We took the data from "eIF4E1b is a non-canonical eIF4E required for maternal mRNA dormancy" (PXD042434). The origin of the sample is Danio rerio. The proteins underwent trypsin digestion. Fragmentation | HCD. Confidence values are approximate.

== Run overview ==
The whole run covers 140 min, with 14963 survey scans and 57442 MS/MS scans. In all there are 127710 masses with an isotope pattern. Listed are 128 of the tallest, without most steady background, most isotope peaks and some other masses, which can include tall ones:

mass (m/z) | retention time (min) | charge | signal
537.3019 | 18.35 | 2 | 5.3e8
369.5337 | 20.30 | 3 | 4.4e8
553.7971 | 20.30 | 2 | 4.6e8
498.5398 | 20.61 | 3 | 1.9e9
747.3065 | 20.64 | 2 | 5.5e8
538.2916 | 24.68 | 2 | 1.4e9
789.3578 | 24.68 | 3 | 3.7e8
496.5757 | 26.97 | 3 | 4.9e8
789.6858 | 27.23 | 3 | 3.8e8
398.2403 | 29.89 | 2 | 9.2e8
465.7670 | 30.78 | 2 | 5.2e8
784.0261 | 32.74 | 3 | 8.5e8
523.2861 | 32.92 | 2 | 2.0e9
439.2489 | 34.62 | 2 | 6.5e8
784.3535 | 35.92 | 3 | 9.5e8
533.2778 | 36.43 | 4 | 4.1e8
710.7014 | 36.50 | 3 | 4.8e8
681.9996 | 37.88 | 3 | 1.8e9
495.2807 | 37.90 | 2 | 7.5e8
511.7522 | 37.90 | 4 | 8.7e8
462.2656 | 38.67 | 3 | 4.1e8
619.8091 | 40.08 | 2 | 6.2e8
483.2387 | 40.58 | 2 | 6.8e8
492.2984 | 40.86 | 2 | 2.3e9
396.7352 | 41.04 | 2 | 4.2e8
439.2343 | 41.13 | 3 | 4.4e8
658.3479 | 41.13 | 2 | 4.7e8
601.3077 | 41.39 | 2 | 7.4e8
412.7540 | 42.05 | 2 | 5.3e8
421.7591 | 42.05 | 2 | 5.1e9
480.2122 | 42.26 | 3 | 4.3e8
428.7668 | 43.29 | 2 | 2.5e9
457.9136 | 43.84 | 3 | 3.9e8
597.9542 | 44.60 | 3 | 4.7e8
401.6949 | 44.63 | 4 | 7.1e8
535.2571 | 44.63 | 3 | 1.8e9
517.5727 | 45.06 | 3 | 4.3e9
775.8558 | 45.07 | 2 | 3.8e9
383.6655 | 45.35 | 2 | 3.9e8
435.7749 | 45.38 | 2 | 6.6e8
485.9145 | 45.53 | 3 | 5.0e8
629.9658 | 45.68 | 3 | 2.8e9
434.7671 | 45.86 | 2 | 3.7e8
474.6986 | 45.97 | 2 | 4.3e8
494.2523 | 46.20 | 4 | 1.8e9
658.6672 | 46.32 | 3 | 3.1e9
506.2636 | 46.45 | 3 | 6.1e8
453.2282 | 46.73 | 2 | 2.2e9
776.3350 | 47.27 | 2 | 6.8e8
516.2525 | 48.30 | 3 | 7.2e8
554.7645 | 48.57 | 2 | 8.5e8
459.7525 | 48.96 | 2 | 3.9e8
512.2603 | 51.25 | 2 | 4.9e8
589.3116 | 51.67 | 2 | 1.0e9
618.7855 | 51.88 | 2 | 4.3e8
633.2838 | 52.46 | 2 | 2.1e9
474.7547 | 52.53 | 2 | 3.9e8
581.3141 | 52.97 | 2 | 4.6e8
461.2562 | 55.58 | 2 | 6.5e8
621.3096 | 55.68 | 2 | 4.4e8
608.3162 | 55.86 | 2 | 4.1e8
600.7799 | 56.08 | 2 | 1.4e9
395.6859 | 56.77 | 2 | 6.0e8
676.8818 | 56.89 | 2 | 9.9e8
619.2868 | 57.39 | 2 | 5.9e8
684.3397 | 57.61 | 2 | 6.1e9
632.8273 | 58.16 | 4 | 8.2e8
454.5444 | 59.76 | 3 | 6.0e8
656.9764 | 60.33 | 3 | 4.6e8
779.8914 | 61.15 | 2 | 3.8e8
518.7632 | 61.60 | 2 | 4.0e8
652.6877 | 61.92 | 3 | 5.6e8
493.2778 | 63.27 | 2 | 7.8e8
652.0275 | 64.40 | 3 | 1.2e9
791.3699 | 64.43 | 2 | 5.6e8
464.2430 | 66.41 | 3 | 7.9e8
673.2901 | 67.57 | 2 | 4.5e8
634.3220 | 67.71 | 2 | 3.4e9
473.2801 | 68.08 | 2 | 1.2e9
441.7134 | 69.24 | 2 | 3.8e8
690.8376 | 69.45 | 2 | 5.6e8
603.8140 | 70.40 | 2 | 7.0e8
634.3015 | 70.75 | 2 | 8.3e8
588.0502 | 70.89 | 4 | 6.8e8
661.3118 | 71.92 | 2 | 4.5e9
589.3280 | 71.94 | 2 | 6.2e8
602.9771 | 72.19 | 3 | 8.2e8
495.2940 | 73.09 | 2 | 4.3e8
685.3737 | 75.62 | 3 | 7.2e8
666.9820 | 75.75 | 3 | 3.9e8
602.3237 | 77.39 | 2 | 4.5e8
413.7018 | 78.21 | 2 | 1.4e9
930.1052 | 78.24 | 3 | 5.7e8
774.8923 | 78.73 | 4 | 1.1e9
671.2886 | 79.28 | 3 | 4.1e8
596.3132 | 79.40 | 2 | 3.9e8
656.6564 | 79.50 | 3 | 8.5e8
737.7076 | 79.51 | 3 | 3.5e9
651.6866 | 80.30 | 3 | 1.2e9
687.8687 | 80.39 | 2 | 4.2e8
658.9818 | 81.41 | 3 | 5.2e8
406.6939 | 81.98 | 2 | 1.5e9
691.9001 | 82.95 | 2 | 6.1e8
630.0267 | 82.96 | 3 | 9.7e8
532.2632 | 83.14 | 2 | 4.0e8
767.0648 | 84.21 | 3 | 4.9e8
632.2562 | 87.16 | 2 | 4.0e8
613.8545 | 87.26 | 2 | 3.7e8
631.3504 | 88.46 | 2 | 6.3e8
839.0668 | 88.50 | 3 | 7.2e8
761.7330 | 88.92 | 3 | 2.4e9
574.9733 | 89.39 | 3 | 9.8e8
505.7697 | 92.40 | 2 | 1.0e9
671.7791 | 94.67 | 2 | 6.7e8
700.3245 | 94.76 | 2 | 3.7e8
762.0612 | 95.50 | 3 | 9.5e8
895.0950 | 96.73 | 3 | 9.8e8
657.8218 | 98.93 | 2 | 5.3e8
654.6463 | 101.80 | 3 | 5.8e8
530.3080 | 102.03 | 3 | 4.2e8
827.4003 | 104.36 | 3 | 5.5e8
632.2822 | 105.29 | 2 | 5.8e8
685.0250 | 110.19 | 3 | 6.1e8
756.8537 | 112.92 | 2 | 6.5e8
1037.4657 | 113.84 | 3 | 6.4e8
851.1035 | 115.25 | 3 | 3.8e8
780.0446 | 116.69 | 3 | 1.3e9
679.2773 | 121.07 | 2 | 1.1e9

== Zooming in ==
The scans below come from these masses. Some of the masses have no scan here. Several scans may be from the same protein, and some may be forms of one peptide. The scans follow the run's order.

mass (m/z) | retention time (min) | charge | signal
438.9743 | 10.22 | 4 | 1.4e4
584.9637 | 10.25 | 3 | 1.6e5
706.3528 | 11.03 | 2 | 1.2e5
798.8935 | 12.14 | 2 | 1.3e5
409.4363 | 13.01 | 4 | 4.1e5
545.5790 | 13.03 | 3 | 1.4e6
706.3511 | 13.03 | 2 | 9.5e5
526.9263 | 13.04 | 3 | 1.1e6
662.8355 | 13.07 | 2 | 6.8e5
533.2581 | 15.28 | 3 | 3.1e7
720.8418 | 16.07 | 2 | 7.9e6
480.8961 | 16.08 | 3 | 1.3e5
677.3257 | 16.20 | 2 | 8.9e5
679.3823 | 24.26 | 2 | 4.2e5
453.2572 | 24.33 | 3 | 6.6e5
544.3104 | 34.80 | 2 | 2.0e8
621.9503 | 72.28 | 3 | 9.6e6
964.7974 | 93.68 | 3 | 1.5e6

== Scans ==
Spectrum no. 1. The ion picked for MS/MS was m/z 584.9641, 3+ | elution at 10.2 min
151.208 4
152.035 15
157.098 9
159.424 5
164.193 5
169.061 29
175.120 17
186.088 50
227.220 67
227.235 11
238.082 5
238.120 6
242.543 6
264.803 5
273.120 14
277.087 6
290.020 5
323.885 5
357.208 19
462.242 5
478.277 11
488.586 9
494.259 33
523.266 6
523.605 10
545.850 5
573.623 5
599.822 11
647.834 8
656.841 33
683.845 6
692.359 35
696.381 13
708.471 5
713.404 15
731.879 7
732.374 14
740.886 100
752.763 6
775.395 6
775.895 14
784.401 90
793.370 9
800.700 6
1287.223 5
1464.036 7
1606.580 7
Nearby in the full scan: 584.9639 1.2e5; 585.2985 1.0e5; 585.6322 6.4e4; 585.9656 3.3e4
Best match: GQSPANNENKPPTSRR
Confidence: 99%
Competing matches: nothing close
Source protein: Zgc:55673 protein (lsm14b, A8E580)
Matched peaks: 175.120 y1 | 713.404 y6 | 357.208 y6++ | 478.277 y8++ | 599.822 y10++ | 656.841 y11++ | 692.359 y12++ | 740.886 y13++ | 494.259 y13+++ | 784.401 y14++ | 186.088 b2 | 273.120 b3 | 696.381 y6-NH3 | 647.834 y11-H2O++ | 683.845 y12-NH3++ | 731.879 y13-H2O++ | 732.374 y13-NH3++ | 775.395 y14-H2O++ | 775.895 y14-NH3++ | 169.061 b2-NH3

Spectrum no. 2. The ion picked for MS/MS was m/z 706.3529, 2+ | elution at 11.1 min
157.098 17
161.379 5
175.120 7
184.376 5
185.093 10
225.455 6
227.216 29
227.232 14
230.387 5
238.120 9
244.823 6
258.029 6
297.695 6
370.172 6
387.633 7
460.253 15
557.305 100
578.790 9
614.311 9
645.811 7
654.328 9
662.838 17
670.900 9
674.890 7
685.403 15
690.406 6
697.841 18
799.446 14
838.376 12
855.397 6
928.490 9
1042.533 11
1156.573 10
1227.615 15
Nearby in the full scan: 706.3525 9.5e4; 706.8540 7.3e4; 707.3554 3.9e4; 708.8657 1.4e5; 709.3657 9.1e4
Best match: SPANNENKPPTSR
Confidence: 99%
Competing matches: nothing close
Source protein: Zgc:55673 protein (lsm14b, A8E580)
Matched peaks: 175.120 y1 | 460.253 y4 | 557.305 y5 | 685.403 y6 | 799.446 y7 | 928.490 y8 | 1042.533 y9 | 1156.573 y10 | 578.790 y10++ | 1227.615 y11 | 614.311 y11++ | 662.838 y12++ | 185.093 b2 | 370.172 b4 | 855.397 b8 | 654.328 y12-NH3++ | 238.120 b3-H2O | 838.376 b8-NH3 | 157.098 a2 | 697.841 precursor-NH3++

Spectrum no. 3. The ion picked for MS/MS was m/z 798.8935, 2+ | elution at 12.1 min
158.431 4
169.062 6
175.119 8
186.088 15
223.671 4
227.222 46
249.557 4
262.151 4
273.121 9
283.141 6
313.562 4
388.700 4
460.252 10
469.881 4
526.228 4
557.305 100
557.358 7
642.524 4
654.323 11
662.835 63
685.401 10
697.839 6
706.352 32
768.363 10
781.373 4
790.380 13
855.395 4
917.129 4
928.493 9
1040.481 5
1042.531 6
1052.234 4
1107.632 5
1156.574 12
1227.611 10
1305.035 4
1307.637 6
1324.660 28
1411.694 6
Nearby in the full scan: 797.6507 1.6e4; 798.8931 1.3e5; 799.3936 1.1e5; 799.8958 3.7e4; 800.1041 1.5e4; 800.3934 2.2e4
Compared with scan 1, this peptide measures about 156.10 Da lighter. Shared peaks include scan 1's b2, b3 and y1. Moved by the same mass, divided by the ion's charge: scan 1's y6 to 557.305 (y5 here), y13++ to 662.835 (y12++ here), y14++ to 706.352 (y13++ here).
Best match: GQSPANNENKPPTSR
Confidence: 99%
Competing matches: nothing close
Source protein: Zgc:55673 protein (lsm14b, A8E580)
Matched peaks: 175.119 y1 | 262.151 y2 | 460.252 y4 | 557.305 y5 | 685.401 y6 | 928.493 y8 | 1042.531 y9 | 1156.574 y10 | 1227.611 y11 | 1324.660 y12 | 662.835 y12++ | 1411.694 y13 | 706.352 y13++ | 186.088 b2 | 273.121 b3 | 1040.481 b10 | 1307.637 y12-NH3 | 654.323 y12-NH3++ | 697.839 y13-NH3++ | 169.062 b2-NH3 | 790.380 precursor-NH3++ | 283.141 int. PAN | 526.228 int. PANNE

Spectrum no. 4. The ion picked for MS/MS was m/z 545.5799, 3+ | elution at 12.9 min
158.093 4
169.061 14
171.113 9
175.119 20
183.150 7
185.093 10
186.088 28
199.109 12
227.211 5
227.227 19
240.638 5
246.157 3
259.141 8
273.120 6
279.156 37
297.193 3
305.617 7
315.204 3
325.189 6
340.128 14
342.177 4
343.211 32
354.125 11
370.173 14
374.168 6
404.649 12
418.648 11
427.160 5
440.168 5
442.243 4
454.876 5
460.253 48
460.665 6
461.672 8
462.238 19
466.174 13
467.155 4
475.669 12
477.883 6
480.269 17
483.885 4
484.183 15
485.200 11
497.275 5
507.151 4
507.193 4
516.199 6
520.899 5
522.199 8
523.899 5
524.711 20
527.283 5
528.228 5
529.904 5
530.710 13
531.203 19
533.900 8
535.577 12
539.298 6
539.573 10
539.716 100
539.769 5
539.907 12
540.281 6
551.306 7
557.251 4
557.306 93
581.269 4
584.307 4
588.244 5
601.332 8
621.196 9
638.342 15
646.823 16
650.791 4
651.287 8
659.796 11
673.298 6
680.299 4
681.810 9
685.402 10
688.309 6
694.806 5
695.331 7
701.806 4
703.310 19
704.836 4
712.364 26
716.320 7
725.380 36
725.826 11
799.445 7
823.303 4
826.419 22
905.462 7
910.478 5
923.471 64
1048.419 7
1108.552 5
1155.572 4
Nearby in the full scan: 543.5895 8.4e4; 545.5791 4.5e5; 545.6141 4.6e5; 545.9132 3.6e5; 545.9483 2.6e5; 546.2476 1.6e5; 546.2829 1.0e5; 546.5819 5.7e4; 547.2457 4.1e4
Compared with scan 3, the neutral mass is about 37.95 Da heavier. Shared peaks include scan 3's b2, b3, y1, y4, y5 and y6. Shifted by that mass, divided by the ion's charge: that scan's y12++ to 681.810.
Best match: GQSPANNENKPPTSR with a calcium ion in place of two protons (+37.947 Da); the site is not settled
Confidence: 90%
Competing matches: nothing close
Source protein: Zgc:55673 protein (lsm14b, A8E580)
Matched peaks: 175.119 y1 | 460.253 y4 | 557.306 y5 | 279.156 y5++ | 685.402 y6 | 799.445 y7 | 681.810 y12++ | 454.876 y12+++ | 483.885 y13+++ | 186.088 b2 | 273.120 b3 | 370.173 b4 | 539.716 b10++ | 588.244 b11++ | 442.243 y4-H2O | 539.298 y5-H2O | 540.281 y5-NH3 | 673.298 y12-NH3++ | 716.320 y13-H2O++ | 169.061 b2-NH3 | 651.287 b7-H2O | 530.710 b10-H2O++ | 531.203 b10-NH3++ | 158.093 a2 | 342.177 a4 | 539.573 precursor-H2O+++ | 539.907 precursor-NH3+++

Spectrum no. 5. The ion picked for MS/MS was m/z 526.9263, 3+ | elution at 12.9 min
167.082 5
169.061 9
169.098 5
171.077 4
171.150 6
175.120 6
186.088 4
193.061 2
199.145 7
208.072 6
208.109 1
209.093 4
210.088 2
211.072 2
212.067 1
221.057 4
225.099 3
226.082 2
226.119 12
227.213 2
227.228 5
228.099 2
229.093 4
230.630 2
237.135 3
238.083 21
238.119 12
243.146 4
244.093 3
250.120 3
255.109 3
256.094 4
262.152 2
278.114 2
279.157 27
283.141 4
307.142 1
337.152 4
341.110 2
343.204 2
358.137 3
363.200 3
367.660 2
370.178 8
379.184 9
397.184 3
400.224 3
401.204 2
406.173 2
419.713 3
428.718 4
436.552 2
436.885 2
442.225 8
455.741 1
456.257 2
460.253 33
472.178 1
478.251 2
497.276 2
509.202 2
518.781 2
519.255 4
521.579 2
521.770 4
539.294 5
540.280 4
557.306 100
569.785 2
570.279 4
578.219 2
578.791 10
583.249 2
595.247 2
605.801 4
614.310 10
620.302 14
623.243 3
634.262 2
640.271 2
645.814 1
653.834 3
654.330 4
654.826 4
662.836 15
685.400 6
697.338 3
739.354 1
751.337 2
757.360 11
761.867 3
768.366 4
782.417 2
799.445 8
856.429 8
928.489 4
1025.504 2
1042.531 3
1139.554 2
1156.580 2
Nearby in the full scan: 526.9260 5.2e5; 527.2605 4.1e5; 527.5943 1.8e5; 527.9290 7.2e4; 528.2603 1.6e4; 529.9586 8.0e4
Against scan 3, this peptide measures about 18.02 Da lighter. Recurring here: scan 3's y2, y4, y5, y6, y8, y9, y10 and y12++. Shifted by that mass: that scan's b3 to 255.109.
Best match: GQS(-h2o)PANNENKPPTSR
Confidence: 90%
Competing matches: nothing close
Source protein: Zgc:55673 protein (lsm14b, A8E580)
Matched peaks: 175.120 y1 | 262.152 y2 | 363.200 y3 | 460.253 y4 | 230.630 y4++ | 557.306 y5 | 279.157 y5++ | 685.400 y6 | 343.204 y6++ | 799.445 y7 | 400.224 y7++ | 928.489 y8 | 1042.531 y9 | 521.770 y9++ | 1156.580 y10 | 578.791 y10++ | 614.310 y11++ | 662.836 y12++ | 442.225 y12+++ | 186.088 b2 | 255.109 b3 | 539.294 y5-H2O | 540.280 y5-NH3 | 782.417 y7-NH3 | 455.741 y8-H2O++ | 1025.504 y9-NH3 | 1139.554 y10-NH3 | 569.785 y10-H2O++ | 570.279 y10-NH3++ | 605.801 y11-NH3++ | 653.834 y12-H2O++ | 169.061 b2-NH3 | 238.083 b3-NH3 | 406.173 b5-NH3 | 634.262 b7-NH3 | 167.082 int. S(-h2o)P | 169.098 int. PA | 226.082 int. NE-H2O | 229.093 int. NN | 238.119 int. S(-h2o)PA | 243.146 int. NK | 244.093 int. NE | 283.141 int. PAN | 358.137 int. NNE | 397.184 int. PANN | 472.178 int. NNEN | 640.271 int. PANNEN | 654.330 y12-H2O++ M+1 | 654.826 y12-H2O++ M+2

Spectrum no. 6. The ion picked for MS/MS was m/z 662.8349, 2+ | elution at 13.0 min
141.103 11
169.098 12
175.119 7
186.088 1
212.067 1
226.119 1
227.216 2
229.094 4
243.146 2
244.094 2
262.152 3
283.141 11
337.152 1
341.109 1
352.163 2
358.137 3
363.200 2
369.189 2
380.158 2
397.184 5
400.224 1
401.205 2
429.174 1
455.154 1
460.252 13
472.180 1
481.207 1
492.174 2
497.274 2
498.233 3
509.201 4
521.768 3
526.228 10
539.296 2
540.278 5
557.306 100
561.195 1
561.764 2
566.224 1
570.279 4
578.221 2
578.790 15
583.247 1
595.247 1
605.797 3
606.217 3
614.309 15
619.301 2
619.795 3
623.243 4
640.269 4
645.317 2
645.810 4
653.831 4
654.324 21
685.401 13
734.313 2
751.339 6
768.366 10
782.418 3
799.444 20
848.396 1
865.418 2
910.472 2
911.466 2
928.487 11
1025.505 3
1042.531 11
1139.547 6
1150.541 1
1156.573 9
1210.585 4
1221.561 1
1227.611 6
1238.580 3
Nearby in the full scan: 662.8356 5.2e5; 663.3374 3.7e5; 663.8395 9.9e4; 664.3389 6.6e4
Relative to scan 2, the neutral mass is about 87.04 Da lighter. The peaks in common include scan 2's y6, y7, y8, y9, y10, y10++, y11 and y11++. Shifted by that mass: that scan's b4 to 283.141 (b3 here), b8 to 768.366 (b7 here).
Best match: PANNENKPPTSR
Confidence: 99%
Competing matches: nothing close
Source protein: Zgc:55673 protein (lsm14b, A8E580)
Matched peaks: 175.119 y1 | 262.152 y2 | 363.200 y3 | 460.252 y4 | 557.306 y5 | 685.401 y6 | 799.444 y7 | 400.224 y7++ | 928.487 y8 | 1042.531 y9 | 521.768 y9++ | 1156.573 y10 | 578.790 y10++ | 1227.611 y11 | 614.309 y11++ | 169.098 b2 | 283.141 b3 | 397.184 b4 | 526.228 b5 | 640.269 b6 | 768.366 b7 | 865.418 b8 | 1150.541 b11 | 539.296 y5-H2O | 540.278 y5-NH3 | 782.418 y7-NH3 | 910.472 y8-H2O | 911.466 y8-NH3 | 1025.505 y9-NH3 | 1139.547 y10-NH3 | 570.279 y10-NH3++ | 1210.585 y11-NH3 | 605.797 y11-NH3++ | 380.158 b4-NH3 | 509.201 b5-NH3 | 623.243 b6-NH3 | 751.339 b7-NH3 | 848.396 b8-NH3 | 141.103 a2 | 369.189 a4 | 498.233 a5 | 653.831 precursor-H2O++ | 654.324 precursor-NH3++ | 186.088 int. AN | 229.094 int. NN | 243.146 int. NK | 244.094 int. NE | 358.137 int. NNE | 429.174 int. ANNE | 472.180 int. NNEN

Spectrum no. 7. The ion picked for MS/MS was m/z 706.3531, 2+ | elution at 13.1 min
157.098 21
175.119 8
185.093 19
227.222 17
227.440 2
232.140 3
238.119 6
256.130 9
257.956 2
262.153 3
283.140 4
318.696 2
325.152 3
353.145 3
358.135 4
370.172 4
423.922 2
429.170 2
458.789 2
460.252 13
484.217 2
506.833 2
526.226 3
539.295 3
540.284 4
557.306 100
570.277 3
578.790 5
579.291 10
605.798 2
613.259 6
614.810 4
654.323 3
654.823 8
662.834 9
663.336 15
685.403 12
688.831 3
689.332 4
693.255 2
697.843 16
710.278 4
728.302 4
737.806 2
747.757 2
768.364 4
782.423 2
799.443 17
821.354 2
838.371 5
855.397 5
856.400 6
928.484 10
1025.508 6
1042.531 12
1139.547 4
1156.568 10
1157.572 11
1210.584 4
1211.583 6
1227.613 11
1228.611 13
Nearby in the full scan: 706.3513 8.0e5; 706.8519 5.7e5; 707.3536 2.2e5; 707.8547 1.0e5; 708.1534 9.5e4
The same precursor as scan 2, but 2 min later. The peaks in common include that scan's y6, y7, y8, y9, y10, y10++, y11 and y12++.
Best match: SPANNENKPPTSR
Confidence: 99%
Competing matches: nothing close
Source protein: Zgc:55673 protein (lsm14b, A8E580)
Matched peaks: 175.119 y1 | 262.153 y2 | 460.252 y4 | 557.306 y5 | 685.403 y6 | 799.443 y7 | 928.484 y8 | 1042.531 y9 | 1156.568 y10 | 578.790 y10++ | 1227.613 y11 | 662.834 y12++ | 185.093 b2 | 256.130 b3 | 370.172 b4 | 484.217 b5 | 613.259 b6 | 855.397 b8 | 539.295 y5-H2O | 540.284 y5-NH3 | 782.423 y7-NH3 | 1025.508 y9-NH3 | 1139.547 y10-NH3 | 570.277 y10-NH3++ | 1210.584 y11-NH3 | 605.798 y11-NH3++ | 654.323 y12-NH3++ | 238.119 b3-H2O | 353.145 b4-NH3 | 710.278 b7-NH3 | 838.371 b8-NH3 | 157.098 a2 | 697.843 precursor-NH3++ | 283.140 int. PAN | 358.135 int. NNE | 526.226 int. PANNE | 1157.572 y10 M+1 | 1211.583 y11-NH3 M+1 | 1228.611 y11 M+1

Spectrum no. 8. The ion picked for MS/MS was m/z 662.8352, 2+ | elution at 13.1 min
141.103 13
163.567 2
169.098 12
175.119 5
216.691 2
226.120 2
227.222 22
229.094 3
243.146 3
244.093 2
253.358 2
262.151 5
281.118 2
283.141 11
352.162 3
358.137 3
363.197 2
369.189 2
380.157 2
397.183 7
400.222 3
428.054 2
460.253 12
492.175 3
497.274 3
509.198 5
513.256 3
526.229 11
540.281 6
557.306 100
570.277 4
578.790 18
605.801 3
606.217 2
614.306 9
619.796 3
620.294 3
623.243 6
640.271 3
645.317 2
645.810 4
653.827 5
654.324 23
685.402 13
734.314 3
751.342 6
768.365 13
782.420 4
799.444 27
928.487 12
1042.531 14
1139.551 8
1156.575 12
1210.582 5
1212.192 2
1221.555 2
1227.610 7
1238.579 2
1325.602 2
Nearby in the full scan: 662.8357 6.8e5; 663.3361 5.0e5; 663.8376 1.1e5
The same precursor as scan 6 and at about the same time. The peaks in common include that scan's y7, y7++, y8, y9, y10, y10++, y11 and y11++.
Best match: PANNENKPPTSR
Confidence: 99%
Competing matches: nothing close
Source protein: Zgc:55673 protein (lsm14b, A8E580)
Matched peaks: 175.119 y1 | 262.151 y2 | 363.197 y3 | 460.253 y4 | 557.306 y5 | 685.402 y6 | 799.444 y7 | 400.222 y7++ | 928.487 y8 | 1042.531 y9 | 1156.575 y10 | 578.790 y10++ | 1227.610 y11 | 614.306 y11++ | 169.098 b2 | 283.141 b3 | 397.183 b4 | 526.229 b5 | 640.271 b6 | 768.365 b7 | 540.281 y5-NH3 | 782.420 y7-NH3 | 513.256 y9-NH3++ | 1139.551 y10-NH3 | 570.277 y10-NH3++ | 1210.582 y11-NH3 | 605.801 y11-NH3++ | 380.157 b4-NH3 | 509.198 b5-NH3 | 623.243 b6-NH3 | 751.342 b7-NH3 | 141.103 a2 | 369.189 a4 | 653.827 precursor-H2O++ | 654.324 precursor-NH3++ | 229.094 int. NN | 243.146 int. NK | 244.093 int. NE | 358.137 int. NNE

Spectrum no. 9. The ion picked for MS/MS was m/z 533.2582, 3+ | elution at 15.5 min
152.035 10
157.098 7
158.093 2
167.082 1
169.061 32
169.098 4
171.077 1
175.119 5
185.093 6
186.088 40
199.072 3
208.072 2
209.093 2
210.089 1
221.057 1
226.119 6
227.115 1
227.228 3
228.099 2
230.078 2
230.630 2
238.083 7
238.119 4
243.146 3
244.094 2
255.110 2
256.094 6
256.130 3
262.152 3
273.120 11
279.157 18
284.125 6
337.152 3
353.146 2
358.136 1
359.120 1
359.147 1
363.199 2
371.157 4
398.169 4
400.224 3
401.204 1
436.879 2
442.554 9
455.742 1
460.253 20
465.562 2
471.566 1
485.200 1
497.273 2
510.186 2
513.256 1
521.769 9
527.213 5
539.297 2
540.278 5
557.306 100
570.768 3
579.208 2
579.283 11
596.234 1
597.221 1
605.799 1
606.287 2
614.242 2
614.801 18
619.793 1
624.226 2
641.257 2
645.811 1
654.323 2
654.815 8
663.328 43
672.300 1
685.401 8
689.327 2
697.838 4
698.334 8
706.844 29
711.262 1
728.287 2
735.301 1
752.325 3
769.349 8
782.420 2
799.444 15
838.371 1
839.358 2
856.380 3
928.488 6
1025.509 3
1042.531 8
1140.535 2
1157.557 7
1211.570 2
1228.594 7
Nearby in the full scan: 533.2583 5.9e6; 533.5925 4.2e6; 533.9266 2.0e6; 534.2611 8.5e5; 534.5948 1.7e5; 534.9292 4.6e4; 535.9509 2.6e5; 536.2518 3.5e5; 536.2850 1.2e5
Compared with scan 3, this peptide measures about 0.98 Da heavier. Recurring here: that scan's b3, y1, y2, y4, y5, y6, y8 and y9. Shifted by that mass, divided by the ion's charge: scan 3's y10 to 1157.557, y11 to 1228.594, y12++ to 663.328, y13++ to 706.844.
Best match: GQSPAN(deam)NENKPPTSR
Confidence: 99%
Competing matches: nothing close
Source protein: Zgc:55673 protein (lsm14b, A8E580)
Matched peaks: 175.119 y1 | 262.152 y2 | 363.199 y3 | 460.253 y4 | 230.630 y4++ | 557.306 y5 | 279.157 y5++ | 685.401 y6 | 799.444 y7 | 400.224 y7++ | 928.488 y8 | 1042.531 y9 | 521.769 y9++ | 1157.557 y10 | 579.283 y10++ | 1228.594 y11 | 614.801 y11++ | 663.328 y12++ | 442.554 y12+++ | 706.844 y13++ | 471.566 y13+++ | 186.088 b2 | 273.120 b3 | 539.297 y5-H2O | 540.278 y5-NH3 | 782.420 y7-NH3 | 455.742 y8-H2O++ | 1025.509 y9-NH3 | 513.256 y9-NH3++ | 1140.535 y10-NH3 | 570.768 y10-NH3++ | 1211.570 y11-NH3 | 605.799 y11-H2O++ | 606.287 y11-NH3++ | 654.323 y12-H2O++ | 654.815 y12-NH3++ | 697.838 y13-H2O++ | 698.334 y13-NH3++ | 169.061 b2-NH3 | 255.110 b3-H2O | 256.094 b3-NH3 | 353.146 b4-NH3 | 158.093 a2 | 157.098 int. SP-CO | 167.082 int. SP-H2O | 169.098 int. PA | 185.093 int. SP | 230.078 int. N(deam)N | 238.119 int. SPA-H2O | 243.146 int. NK | 244.094 int. NE | 256.130 int. SPA | 284.125 int. PAN(deam) | 358.136 int. NEN | 359.120 int. N(deam)NE | 371.157 int. SPAN(deam) | 398.169 int. PAN(deam)N | 527.213 int. PAN(deam)NE | 641.257 int. PAN(deam)NEN

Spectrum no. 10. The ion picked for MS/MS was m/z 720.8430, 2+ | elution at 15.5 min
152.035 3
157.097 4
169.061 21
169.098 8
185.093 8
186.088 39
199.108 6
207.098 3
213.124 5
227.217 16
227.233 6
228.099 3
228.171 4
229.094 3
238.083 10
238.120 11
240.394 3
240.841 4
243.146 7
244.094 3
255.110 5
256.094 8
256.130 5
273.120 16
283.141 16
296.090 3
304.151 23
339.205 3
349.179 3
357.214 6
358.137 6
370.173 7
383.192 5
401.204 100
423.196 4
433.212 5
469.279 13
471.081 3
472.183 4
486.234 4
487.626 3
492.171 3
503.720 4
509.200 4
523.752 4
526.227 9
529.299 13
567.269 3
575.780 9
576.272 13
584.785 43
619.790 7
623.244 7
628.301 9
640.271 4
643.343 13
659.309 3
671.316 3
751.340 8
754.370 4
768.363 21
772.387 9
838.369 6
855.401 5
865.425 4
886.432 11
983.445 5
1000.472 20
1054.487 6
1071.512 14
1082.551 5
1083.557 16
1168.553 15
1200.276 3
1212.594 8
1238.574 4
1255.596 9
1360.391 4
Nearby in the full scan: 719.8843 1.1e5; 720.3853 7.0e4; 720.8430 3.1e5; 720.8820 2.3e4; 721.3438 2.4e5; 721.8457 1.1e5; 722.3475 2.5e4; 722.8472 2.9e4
Against scan 3, the neutral mass is about 156.10 Da lighter. The peaks in common include that scan's b2 and b3. Shifted by that mass: scan 3's y4 to 304.151 (y3 here), y5 to 401.204 (y4 here), y6 to 529.299 (y5 here), y8 to 772.387 (y7 here), y9 to 886.432 (y8 here).
Best match: GQSPANNENKPPTS
Confidence: 99%
Competing matches: nothing close
Source protein: Zgc:55673 protein (lsm14b, A8E580)
Matched peaks: 207.098 y2 | 304.151 y3 | 401.204 y4 | 529.299 y5 | 643.343 y6 | 772.387 y7 | 886.432 y8 | 1000.472 y9 | 1071.512 y10 | 1168.553 y11 | 584.785 y11++ | 1255.596 y12 | 628.301 y12++ | 186.088 b2 | 273.120 b3 | 370.173 b4 | 383.192 y4-H2O | 754.370 y7-H2O | 983.445 y9-NH3 | 1054.487 y10-NH3 | 575.780 y11-H2O++ | 576.272 y11-NH3++ | 1238.574 y12-NH3 | 619.790 y12-NH3++ | 169.061 b2-NH3 | 255.110 b3-H2O | 256.094 b3-NH3 | 423.196 b5-H2O | 659.309 b13-H2O++ | 157.097 int. SP-CO | 169.098 int. PA | 185.093 int. SP | 199.108 int. PT | 229.094 int. NN | 238.120 int. SPA-H2O | 243.146 int. NK | 244.094 int. NE | 256.130 int. SPA | 283.141 int. PAN | 358.137 int. NNE | 472.183 int. NNEN | 486.234 int. NENK | 526.227 int. PANNE | 640.271 int. PANNEN

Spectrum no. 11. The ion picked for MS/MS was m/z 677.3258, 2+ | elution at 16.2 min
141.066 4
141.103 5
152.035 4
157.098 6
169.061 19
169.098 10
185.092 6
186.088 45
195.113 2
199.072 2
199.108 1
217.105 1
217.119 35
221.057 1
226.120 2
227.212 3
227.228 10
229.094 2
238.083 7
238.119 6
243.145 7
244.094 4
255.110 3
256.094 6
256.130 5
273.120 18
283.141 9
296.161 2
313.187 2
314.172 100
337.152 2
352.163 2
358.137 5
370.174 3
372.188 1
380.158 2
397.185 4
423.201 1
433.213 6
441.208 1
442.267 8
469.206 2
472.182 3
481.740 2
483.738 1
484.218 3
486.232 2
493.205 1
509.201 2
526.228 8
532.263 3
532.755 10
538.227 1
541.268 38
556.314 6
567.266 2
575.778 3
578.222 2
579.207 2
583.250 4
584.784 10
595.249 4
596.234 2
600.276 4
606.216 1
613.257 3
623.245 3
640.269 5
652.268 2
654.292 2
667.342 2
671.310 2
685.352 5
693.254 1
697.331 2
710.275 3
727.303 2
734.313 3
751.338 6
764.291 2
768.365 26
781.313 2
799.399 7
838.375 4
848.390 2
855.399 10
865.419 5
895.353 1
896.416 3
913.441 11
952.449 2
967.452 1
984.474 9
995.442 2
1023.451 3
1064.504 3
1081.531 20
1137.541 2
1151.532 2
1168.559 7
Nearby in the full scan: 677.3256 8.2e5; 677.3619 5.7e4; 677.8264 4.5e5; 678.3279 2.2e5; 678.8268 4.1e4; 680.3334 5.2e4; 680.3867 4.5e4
Relative to scan 10, this peptide measures about 87.03 Da lighter. The peaks in common include scan 10's b2, b3 and b4. Shifted by that mass: that scan's y3 to 217.119 (y2 here), y4 to 314.172 (y3 here), y5 to 442.267 (y4 here), y6 to 556.314 (y5 here), y7 to 685.352 (y6 here).
Best match: GQSPANNENKPPT
Confidence: 99%
Competing matches: nothing close
Source protein: Zgc:55673 protein (lsm14b, A8E580)
Matched peaks: 217.119 y2 | 314.172 y3 | 442.267 y4 | 556.314 y5 | 685.352 y6 | 799.399 y7 | 913.441 y8 | 984.474 y9 | 1081.531 y10 | 541.268 y10++ | 1168.559 y11 | 584.784 y11++ | 186.088 b2 | 273.120 b3 | 370.174 b4 | 441.208 b5 | 1137.541 b11 | 199.108 y2-H2O | 296.161 y3-H2O | 667.342 y6-H2O | 896.416 y8-NH3 | 967.452 y9-NH3 | 483.738 y9-H2O++ | 1064.504 y10-NH3 | 532.263 y10-H2O++ | 532.755 y10-NH3++ | 1151.532 y11-NH3 | 575.778 y11-H2O++ | 169.061 b2-NH3 | 255.110 b3-H2O | 256.094 b3-NH3 | 352.163 b4-H2O | 423.201 b5-H2O | 538.227 b6-NH3 | 652.268 b7-NH3 | 781.313 b8-NH3 | 895.353 b9-NH3 | 1023.451 b10-NH3 | 141.103 int. PA-CO | 157.098 int. SP-CO | 169.098 int. PA | 185.092 int. SP | 195.113 int. PP | 229.094 int. NN | 238.119 int. SPA-H2O | 243.145 int. NK | 244.094 int. NE | 256.130 int. SPA | 283.141 int. PAN | 358.137 int. NNE | 372.188 int. ENK | 397.185 int. PANN | 472.182 int. NNEN | 486.232 int. NENK | 526.228 int. PANNE | 640.269 int. PANNEN

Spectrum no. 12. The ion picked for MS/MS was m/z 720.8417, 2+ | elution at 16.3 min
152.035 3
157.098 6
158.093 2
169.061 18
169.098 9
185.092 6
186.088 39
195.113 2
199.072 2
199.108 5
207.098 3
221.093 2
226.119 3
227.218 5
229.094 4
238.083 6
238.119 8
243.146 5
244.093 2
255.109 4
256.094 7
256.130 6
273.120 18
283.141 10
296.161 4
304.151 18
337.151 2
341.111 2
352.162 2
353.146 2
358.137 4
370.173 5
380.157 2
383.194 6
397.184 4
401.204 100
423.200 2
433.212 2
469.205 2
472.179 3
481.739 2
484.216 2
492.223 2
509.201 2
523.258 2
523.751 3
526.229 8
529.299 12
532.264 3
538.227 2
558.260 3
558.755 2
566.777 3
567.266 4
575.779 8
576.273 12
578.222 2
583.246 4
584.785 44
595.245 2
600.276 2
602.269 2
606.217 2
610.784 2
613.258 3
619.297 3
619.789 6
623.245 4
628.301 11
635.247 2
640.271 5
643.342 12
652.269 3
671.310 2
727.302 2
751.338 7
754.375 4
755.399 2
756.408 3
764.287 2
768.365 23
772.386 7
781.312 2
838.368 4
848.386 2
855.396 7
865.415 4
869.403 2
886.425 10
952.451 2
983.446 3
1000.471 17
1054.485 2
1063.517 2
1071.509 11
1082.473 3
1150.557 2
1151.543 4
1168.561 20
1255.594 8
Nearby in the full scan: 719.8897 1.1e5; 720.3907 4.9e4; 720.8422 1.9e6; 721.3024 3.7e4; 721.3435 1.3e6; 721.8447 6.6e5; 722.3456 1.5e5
The same precursor as scan 10. Shared peaks include that scan's y7, y8, y9, y10, y11, y11++, y12 and y12++.
Best match: GQSPANNENKPPTS
Confidence: 99%
Competing matches: nothing close
Source protein: Zgc:55673 protein (lsm14b, A8E580)
Matched peaks: 207.098 y2 | 304.151 y3 | 401.204 y4 | 529.299 y5 | 643.342 y6 | 772.386 y7 | 886.425 y8 | 1000.471 y9 | 1071.509 y10 | 1168.561 y11 | 584.785 y11++ | 1255.594 y12 | 628.301 y12++ | 186.088 b2 | 273.120 b3 | 370.173 b4 | 383.194 y4-H2O | 754.375 y7-H2O | 869.403 y8-NH3 | 983.446 y9-NH3 | 492.223 y9-NH3++ | 1054.485 y10-NH3 | 1150.557 y11-H2O | 1151.543 y11-NH3 | 575.779 y11-H2O++ | 576.273 y11-NH3++ | 619.297 y12-H2O++ | 619.789 y12-NH3++ | 169.061 b2-NH3 | 255.109 b3-H2O | 256.094 b3-NH3 | 352.162 b4-H2O | 353.146 b4-NH3 | 423.200 b5-H2O | 538.227 b6-NH3 | 652.269 b7-NH3 | 781.312 b8-NH3 | 158.093 a2 | 157.098 int. SP-CO | 169.098 int. PA | 185.092 int. SP | 195.113 int. PP | 199.108 int. PT | 229.094 int. NN | 238.119 int. SPA-H2O | 243.146 int. NK | 244.093 int. NE | 256.130 int. SPA | 283.141 int. PAN | 296.161 int. PPT | 358.137 int. NNE | 397.184 int. PANN | 472.179 int. NNEN | 526.229 int. PANNE | 640.271 int. PANNEN

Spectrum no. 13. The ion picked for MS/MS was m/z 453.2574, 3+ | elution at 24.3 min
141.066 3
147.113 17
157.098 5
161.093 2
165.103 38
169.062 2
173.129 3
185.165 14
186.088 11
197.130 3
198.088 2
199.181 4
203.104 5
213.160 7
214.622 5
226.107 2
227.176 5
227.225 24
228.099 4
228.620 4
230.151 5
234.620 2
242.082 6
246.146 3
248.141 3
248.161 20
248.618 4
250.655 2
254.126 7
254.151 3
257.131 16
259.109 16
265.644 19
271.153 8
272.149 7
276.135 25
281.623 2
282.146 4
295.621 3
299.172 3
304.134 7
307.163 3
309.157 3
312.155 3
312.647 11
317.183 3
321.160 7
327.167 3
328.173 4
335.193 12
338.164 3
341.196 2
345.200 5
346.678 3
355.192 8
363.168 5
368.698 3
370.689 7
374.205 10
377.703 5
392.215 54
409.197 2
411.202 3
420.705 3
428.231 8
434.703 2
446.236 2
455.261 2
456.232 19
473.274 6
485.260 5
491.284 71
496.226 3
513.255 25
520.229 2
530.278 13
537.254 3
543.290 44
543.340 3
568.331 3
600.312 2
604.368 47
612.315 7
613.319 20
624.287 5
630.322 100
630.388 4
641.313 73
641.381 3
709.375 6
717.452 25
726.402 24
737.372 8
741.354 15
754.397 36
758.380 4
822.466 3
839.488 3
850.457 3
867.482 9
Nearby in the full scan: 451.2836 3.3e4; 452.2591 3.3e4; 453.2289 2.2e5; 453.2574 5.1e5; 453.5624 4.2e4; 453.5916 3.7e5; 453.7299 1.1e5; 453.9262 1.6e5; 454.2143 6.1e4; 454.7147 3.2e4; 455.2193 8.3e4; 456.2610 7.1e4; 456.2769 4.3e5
Best match: NRGQGQLLVGSTK
Confidence: 99%
Competing matches: nothing close
Source protein: Zgc:55673 protein (lsm14b, A8E580)
Matched peaks: 147.113 y1 | 248.161 y2 | 335.193 y3 | 392.215 y4 | 491.284 y5 | 246.146 y5++ | 604.368 y6 | 717.452 y7 | 271.153 b2 | 328.173 b3 | 456.232 b4 | 228.620 b4++ | 513.255 b5 | 257.131 b5++ | 641.313 b6 | 321.160 b6++ | 754.397 b7 | 377.703 b7++ | 867.482 b8 | 230.151 y2-H2O | 317.183 y3-H2O | 374.205 y4-H2O | 473.274 y5-H2O | 254.126 b2-NH3 | 496.226 b5-NH3 | 248.618 b5-NH3++ | 624.287 b6-NH3 | 312.155 b6-H2O++ | 312.647 b6-NH3++ | 737.372 b7-NH3 | 368.698 b7-H2O++ | 850.457 b8-NH3 | 485.260 a5 | 613.319 a6 | 726.402 a7 | 839.488 a8 | 157.098 int. VG | 185.165 int. LV-CO | 186.088 int. GQ | 199.181 int. LL-CO | 213.160 int. LV | 227.176 int. LL | 299.172 int. GQL

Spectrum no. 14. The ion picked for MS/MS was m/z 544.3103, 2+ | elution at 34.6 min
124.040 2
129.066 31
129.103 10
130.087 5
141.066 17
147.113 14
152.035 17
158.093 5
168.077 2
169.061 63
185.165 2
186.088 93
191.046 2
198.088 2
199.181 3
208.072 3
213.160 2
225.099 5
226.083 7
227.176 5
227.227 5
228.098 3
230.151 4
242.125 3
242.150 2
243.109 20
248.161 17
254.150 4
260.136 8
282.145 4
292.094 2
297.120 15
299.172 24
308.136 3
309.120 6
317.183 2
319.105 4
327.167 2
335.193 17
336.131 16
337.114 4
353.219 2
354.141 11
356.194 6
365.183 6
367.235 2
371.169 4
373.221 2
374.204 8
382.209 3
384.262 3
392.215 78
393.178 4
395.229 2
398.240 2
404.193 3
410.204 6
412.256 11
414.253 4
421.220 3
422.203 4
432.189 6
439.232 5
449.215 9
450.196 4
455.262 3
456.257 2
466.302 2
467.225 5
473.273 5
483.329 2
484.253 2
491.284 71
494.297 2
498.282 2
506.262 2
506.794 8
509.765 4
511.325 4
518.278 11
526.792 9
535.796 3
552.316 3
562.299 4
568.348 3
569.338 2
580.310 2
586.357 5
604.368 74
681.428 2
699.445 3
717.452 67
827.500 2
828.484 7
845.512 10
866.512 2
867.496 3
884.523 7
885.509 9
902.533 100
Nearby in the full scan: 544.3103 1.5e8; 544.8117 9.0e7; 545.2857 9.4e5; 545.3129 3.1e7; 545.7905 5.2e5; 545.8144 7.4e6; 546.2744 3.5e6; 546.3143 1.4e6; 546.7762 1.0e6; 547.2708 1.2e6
Against scan 13, this peptide measures about 270.14 Da lighter. Shared peaks include scan 13's y1, y2, y3, y4, y5, y6 and y7. Moved by the same mass: scan 13's b4 to 186.088 (b2 here), b5 to 243.109 (b3 here), b6 to 371.169 (b4 here), b7 to 484.253 (b5 here).
Best match: GQGQLLVGSTK
Confidence: 99%
Competing matches: nothing close
Source protein: Zgc:55673 protein (lsm14b, A8E580)
Matched peaks: 147.113 y1 | 248.161 y2 | 335.193 y3 | 392.215 y4 | 491.284 y5 | 604.368 y6 | 717.452 y7 | 845.512 y8 | 902.533 y9 | 186.088 b2 | 243.109 b3 | 371.169 b4 | 484.253 b5 | 129.103 y1-H2O | 130.087 y1-NH3 | 230.151 y2-H2O | 317.183 y3-H2O | 374.204 y4-H2O | 473.273 y5-H2O | 586.357 y6-H2O | 699.445 y7-H2O | 827.500 y8-H2O | 828.484 y8-NH3 | 414.253 y8-H2O++ | 884.523 y9-H2O | 885.509 y9-NH3 | 506.794 y10-H2O++ | 168.077 b2-H2O | 169.061 b2-NH3 | 225.099 b3-H2O | 226.083 b3-NH3 | 354.141 b4-NH3 | 467.225 b5-NH3 | 580.310 b6-NH3 | 158.093 a2 | 456.257 a5 | 535.796 precursor-NH3++ | 185.165 int. LV-CO | 199.181 int. LL-CO | 213.160 int. LV | 227.176 int. LL | 242.150 int. QL | 299.172 int. GQL | 412.256 int. GQLL

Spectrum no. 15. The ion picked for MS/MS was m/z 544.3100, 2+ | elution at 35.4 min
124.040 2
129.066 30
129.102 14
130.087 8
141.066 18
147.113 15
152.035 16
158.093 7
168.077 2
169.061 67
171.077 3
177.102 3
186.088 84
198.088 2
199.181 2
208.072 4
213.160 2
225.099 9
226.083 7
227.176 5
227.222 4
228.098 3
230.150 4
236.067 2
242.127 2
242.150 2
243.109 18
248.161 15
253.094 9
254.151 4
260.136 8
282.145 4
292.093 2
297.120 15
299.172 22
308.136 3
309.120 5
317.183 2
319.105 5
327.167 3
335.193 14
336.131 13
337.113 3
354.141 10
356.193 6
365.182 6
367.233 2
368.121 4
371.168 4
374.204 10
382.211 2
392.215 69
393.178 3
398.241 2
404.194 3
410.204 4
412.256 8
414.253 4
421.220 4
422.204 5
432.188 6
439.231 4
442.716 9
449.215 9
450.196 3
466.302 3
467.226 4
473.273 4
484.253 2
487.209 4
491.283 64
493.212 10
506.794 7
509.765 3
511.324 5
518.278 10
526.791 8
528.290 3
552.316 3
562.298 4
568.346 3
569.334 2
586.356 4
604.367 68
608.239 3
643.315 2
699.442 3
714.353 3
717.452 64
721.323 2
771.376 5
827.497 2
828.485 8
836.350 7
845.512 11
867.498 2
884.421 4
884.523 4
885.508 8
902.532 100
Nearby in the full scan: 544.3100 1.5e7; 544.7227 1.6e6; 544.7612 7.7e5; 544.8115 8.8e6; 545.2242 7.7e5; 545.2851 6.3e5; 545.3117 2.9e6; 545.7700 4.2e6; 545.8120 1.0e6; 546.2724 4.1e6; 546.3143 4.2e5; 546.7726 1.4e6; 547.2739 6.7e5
The same precursor as scan 14. Recurring here: that scan's y2, y3, y4, y5, y6, y7, y8 and y9.
Best match: GQGQLLVGSTK
Confidence: 99%
Competing matches: nothing close
Source protein: Zgc:55673 protein (lsm14b, A8E580)
Matched peaks: 147.113 y1 | 248.161 y2 | 335.193 y3 | 392.215 y4 | 491.283 y5 | 604.367 y6 | 717.452 y7 | 845.512 y8 | 902.532 y9 | 186.088 b2 | 243.109 b3 | 371.168 b4 | 484.253 b5 | 129.102 y1-H2O | 130.087 y1-NH3 | 230.150 y2-H2O | 317.183 y3-H2O | 374.204 y4-H2O | 473.273 y5-H2O | 586.356 y6-H2O | 699.442 y7-H2O | 827.497 y8-H2O | 828.485 y8-NH3 | 414.253 y8-H2O++ | 884.523 y9-H2O | 885.508 y9-NH3 | 506.794 y10-H2O++ | 168.077 b2-H2O | 169.061 b2-NH3 | 225.099 b3-H2O | 226.083 b3-NH3 | 354.141 b4-NH3 | 467.226 b5-NH3 | 158.093 a2 | 199.181 int. LL-CO | 213.160 int. LV | 227.176 int. LL | 242.150 int. QL | 299.172 int. GQL | 412.256 int. GQLL

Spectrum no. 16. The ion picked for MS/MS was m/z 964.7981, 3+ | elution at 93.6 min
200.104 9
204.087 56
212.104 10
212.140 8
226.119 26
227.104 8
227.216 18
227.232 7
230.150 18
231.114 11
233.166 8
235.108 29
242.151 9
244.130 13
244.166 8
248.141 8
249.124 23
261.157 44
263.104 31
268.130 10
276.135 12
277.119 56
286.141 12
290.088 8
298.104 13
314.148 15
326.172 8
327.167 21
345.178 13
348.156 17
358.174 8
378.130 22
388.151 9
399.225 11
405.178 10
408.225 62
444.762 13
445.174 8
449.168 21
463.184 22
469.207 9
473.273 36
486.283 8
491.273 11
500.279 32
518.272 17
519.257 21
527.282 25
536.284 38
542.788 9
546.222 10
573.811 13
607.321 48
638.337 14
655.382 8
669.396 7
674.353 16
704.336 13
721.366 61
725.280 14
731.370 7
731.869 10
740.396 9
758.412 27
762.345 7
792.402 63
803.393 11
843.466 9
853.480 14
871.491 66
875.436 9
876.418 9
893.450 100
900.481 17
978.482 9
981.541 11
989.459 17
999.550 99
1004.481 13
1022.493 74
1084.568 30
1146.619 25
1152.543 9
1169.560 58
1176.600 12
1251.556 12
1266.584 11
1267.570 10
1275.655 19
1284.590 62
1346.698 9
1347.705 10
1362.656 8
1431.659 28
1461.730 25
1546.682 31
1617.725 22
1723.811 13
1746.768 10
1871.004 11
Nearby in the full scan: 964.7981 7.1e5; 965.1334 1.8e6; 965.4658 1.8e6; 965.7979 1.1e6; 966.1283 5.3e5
Best match: VGSTKPSTLQFEADFDFETANAQFNK
Confidence: 99%
Competing matches: nothing close
Source protein: Zgc:55673 protein (lsm14b, A8E580)
Matched peaks: 261.157 y2 | 408.225 y3 | 536.284 y4 | 607.321 y5 | 721.366 y6 | 792.402 y7 | 893.450 y8 | 1022.493 y9 | 1169.560 y10 | 1284.590 y11 | 1431.659 y12 | 1546.682 y13 | 1617.725 y14 | 1746.768 y15 | 244.130 b3 | 345.178 b4 | 473.273 b5 | 758.412 b8 | 871.491 b9 | 999.550 b10 | 500.279 b10++ | 1146.619 b11 | 573.811 b11++ | 1275.655 b12 | 638.337 b12++ | 1346.698 b13 | 1461.730 b14 | 731.370 b14++ | 1723.811 b16 | 518.272 y4-H2O | 519.257 y4-NH3 | 704.336 y6-NH3 | 875.436 y8-H2O | 876.418 y8-NH3 | 1004.481 y9-H2O | 1152.543 y10-NH3 | 1266.584 y11-H2O | 1267.570 y11-NH3 | 226.119 b3-H2O | 327.167 b4-H2O | 740.396 b8-H2O | 853.480 b9-H2O | 981.541 b10-H2O | 491.273 b10-H2O++ | 200.104 int. AQ | 212.140 int. TK-H2O | 230.150 int. TK | 235.108 int. DF-CO | 242.151 int. LQ | 248.141 int. QF-CO | 249.124 int. FE-CO | 263.104 int. DF | 268.130 int. PST-H2O | 276.135 int. QF | 277.119 int. FE | 286.141 int. PST | 314.148 int. NAQ | 348.156 int. FEA | 358.174 int. TANA | 378.130 int. DFD | 399.225 int. PSTL | 405.178 int. QFE | 449.168 int. ADFD | 463.184 int. FEAD | 527.282 int. PSTLQ | 674.353 int. PSTLQF | 731.869 b14++ M+1 | 1347.705 b13 M+1

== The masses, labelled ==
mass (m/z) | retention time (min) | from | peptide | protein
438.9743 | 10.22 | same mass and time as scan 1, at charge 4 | GQSPANNENKPPTSRR | lsm14b
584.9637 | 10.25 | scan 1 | GQSPANNENKPPTSRR | lsm14b
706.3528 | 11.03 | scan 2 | SPANNENKPPTSR | lsm14b
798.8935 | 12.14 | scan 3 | GQSPANNENKPPTSR | lsm14b
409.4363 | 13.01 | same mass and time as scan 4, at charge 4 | GQSPANNENKPPTSR plus a calcium ion in place of two protons (+37.947 Da), site not determined | lsm14b
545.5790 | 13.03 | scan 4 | GQSPANNENKPPTSR, carrying a calcium ion in place of two protons (+37.947 Da) at an undetermined site | lsm14b
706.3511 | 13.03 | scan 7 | SPANNENKPPTSR | lsm14b
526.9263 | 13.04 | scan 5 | GQS(-h2o)PANNENKPPTSR | lsm14b
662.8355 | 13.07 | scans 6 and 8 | PANNENKPPTSR | lsm14b
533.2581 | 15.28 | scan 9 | GQSPAN(deam)NENKPPTSR | lsm14b
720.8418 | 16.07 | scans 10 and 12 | GQSPANNENKPPTS | lsm14b
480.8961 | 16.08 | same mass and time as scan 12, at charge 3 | GQSPANNENKPPTS | lsm14b
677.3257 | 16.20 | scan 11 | GQSPANNENKPPT | lsm14b
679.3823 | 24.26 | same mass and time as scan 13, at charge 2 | NRGQGQLLVGSTK | lsm14b
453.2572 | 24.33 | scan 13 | NRGQGQLLVGSTK | lsm14b
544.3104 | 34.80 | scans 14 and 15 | GQGQLLVGSTK | lsm14b
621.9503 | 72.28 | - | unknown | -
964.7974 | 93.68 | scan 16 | VGSTKPSTLQFEADFDFETANAQFNK | lsm14b

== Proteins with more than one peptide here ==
- Scans 1, 2, 3, 4, 5, 6, 7, 8, 9, 10, 11, 12, 13, 14, 15 and 16: 9 peptides of Zgc:55673 protein (lsm14b, A8E580). These scans cover residues 204-219 and 228-261 of its 380 residues.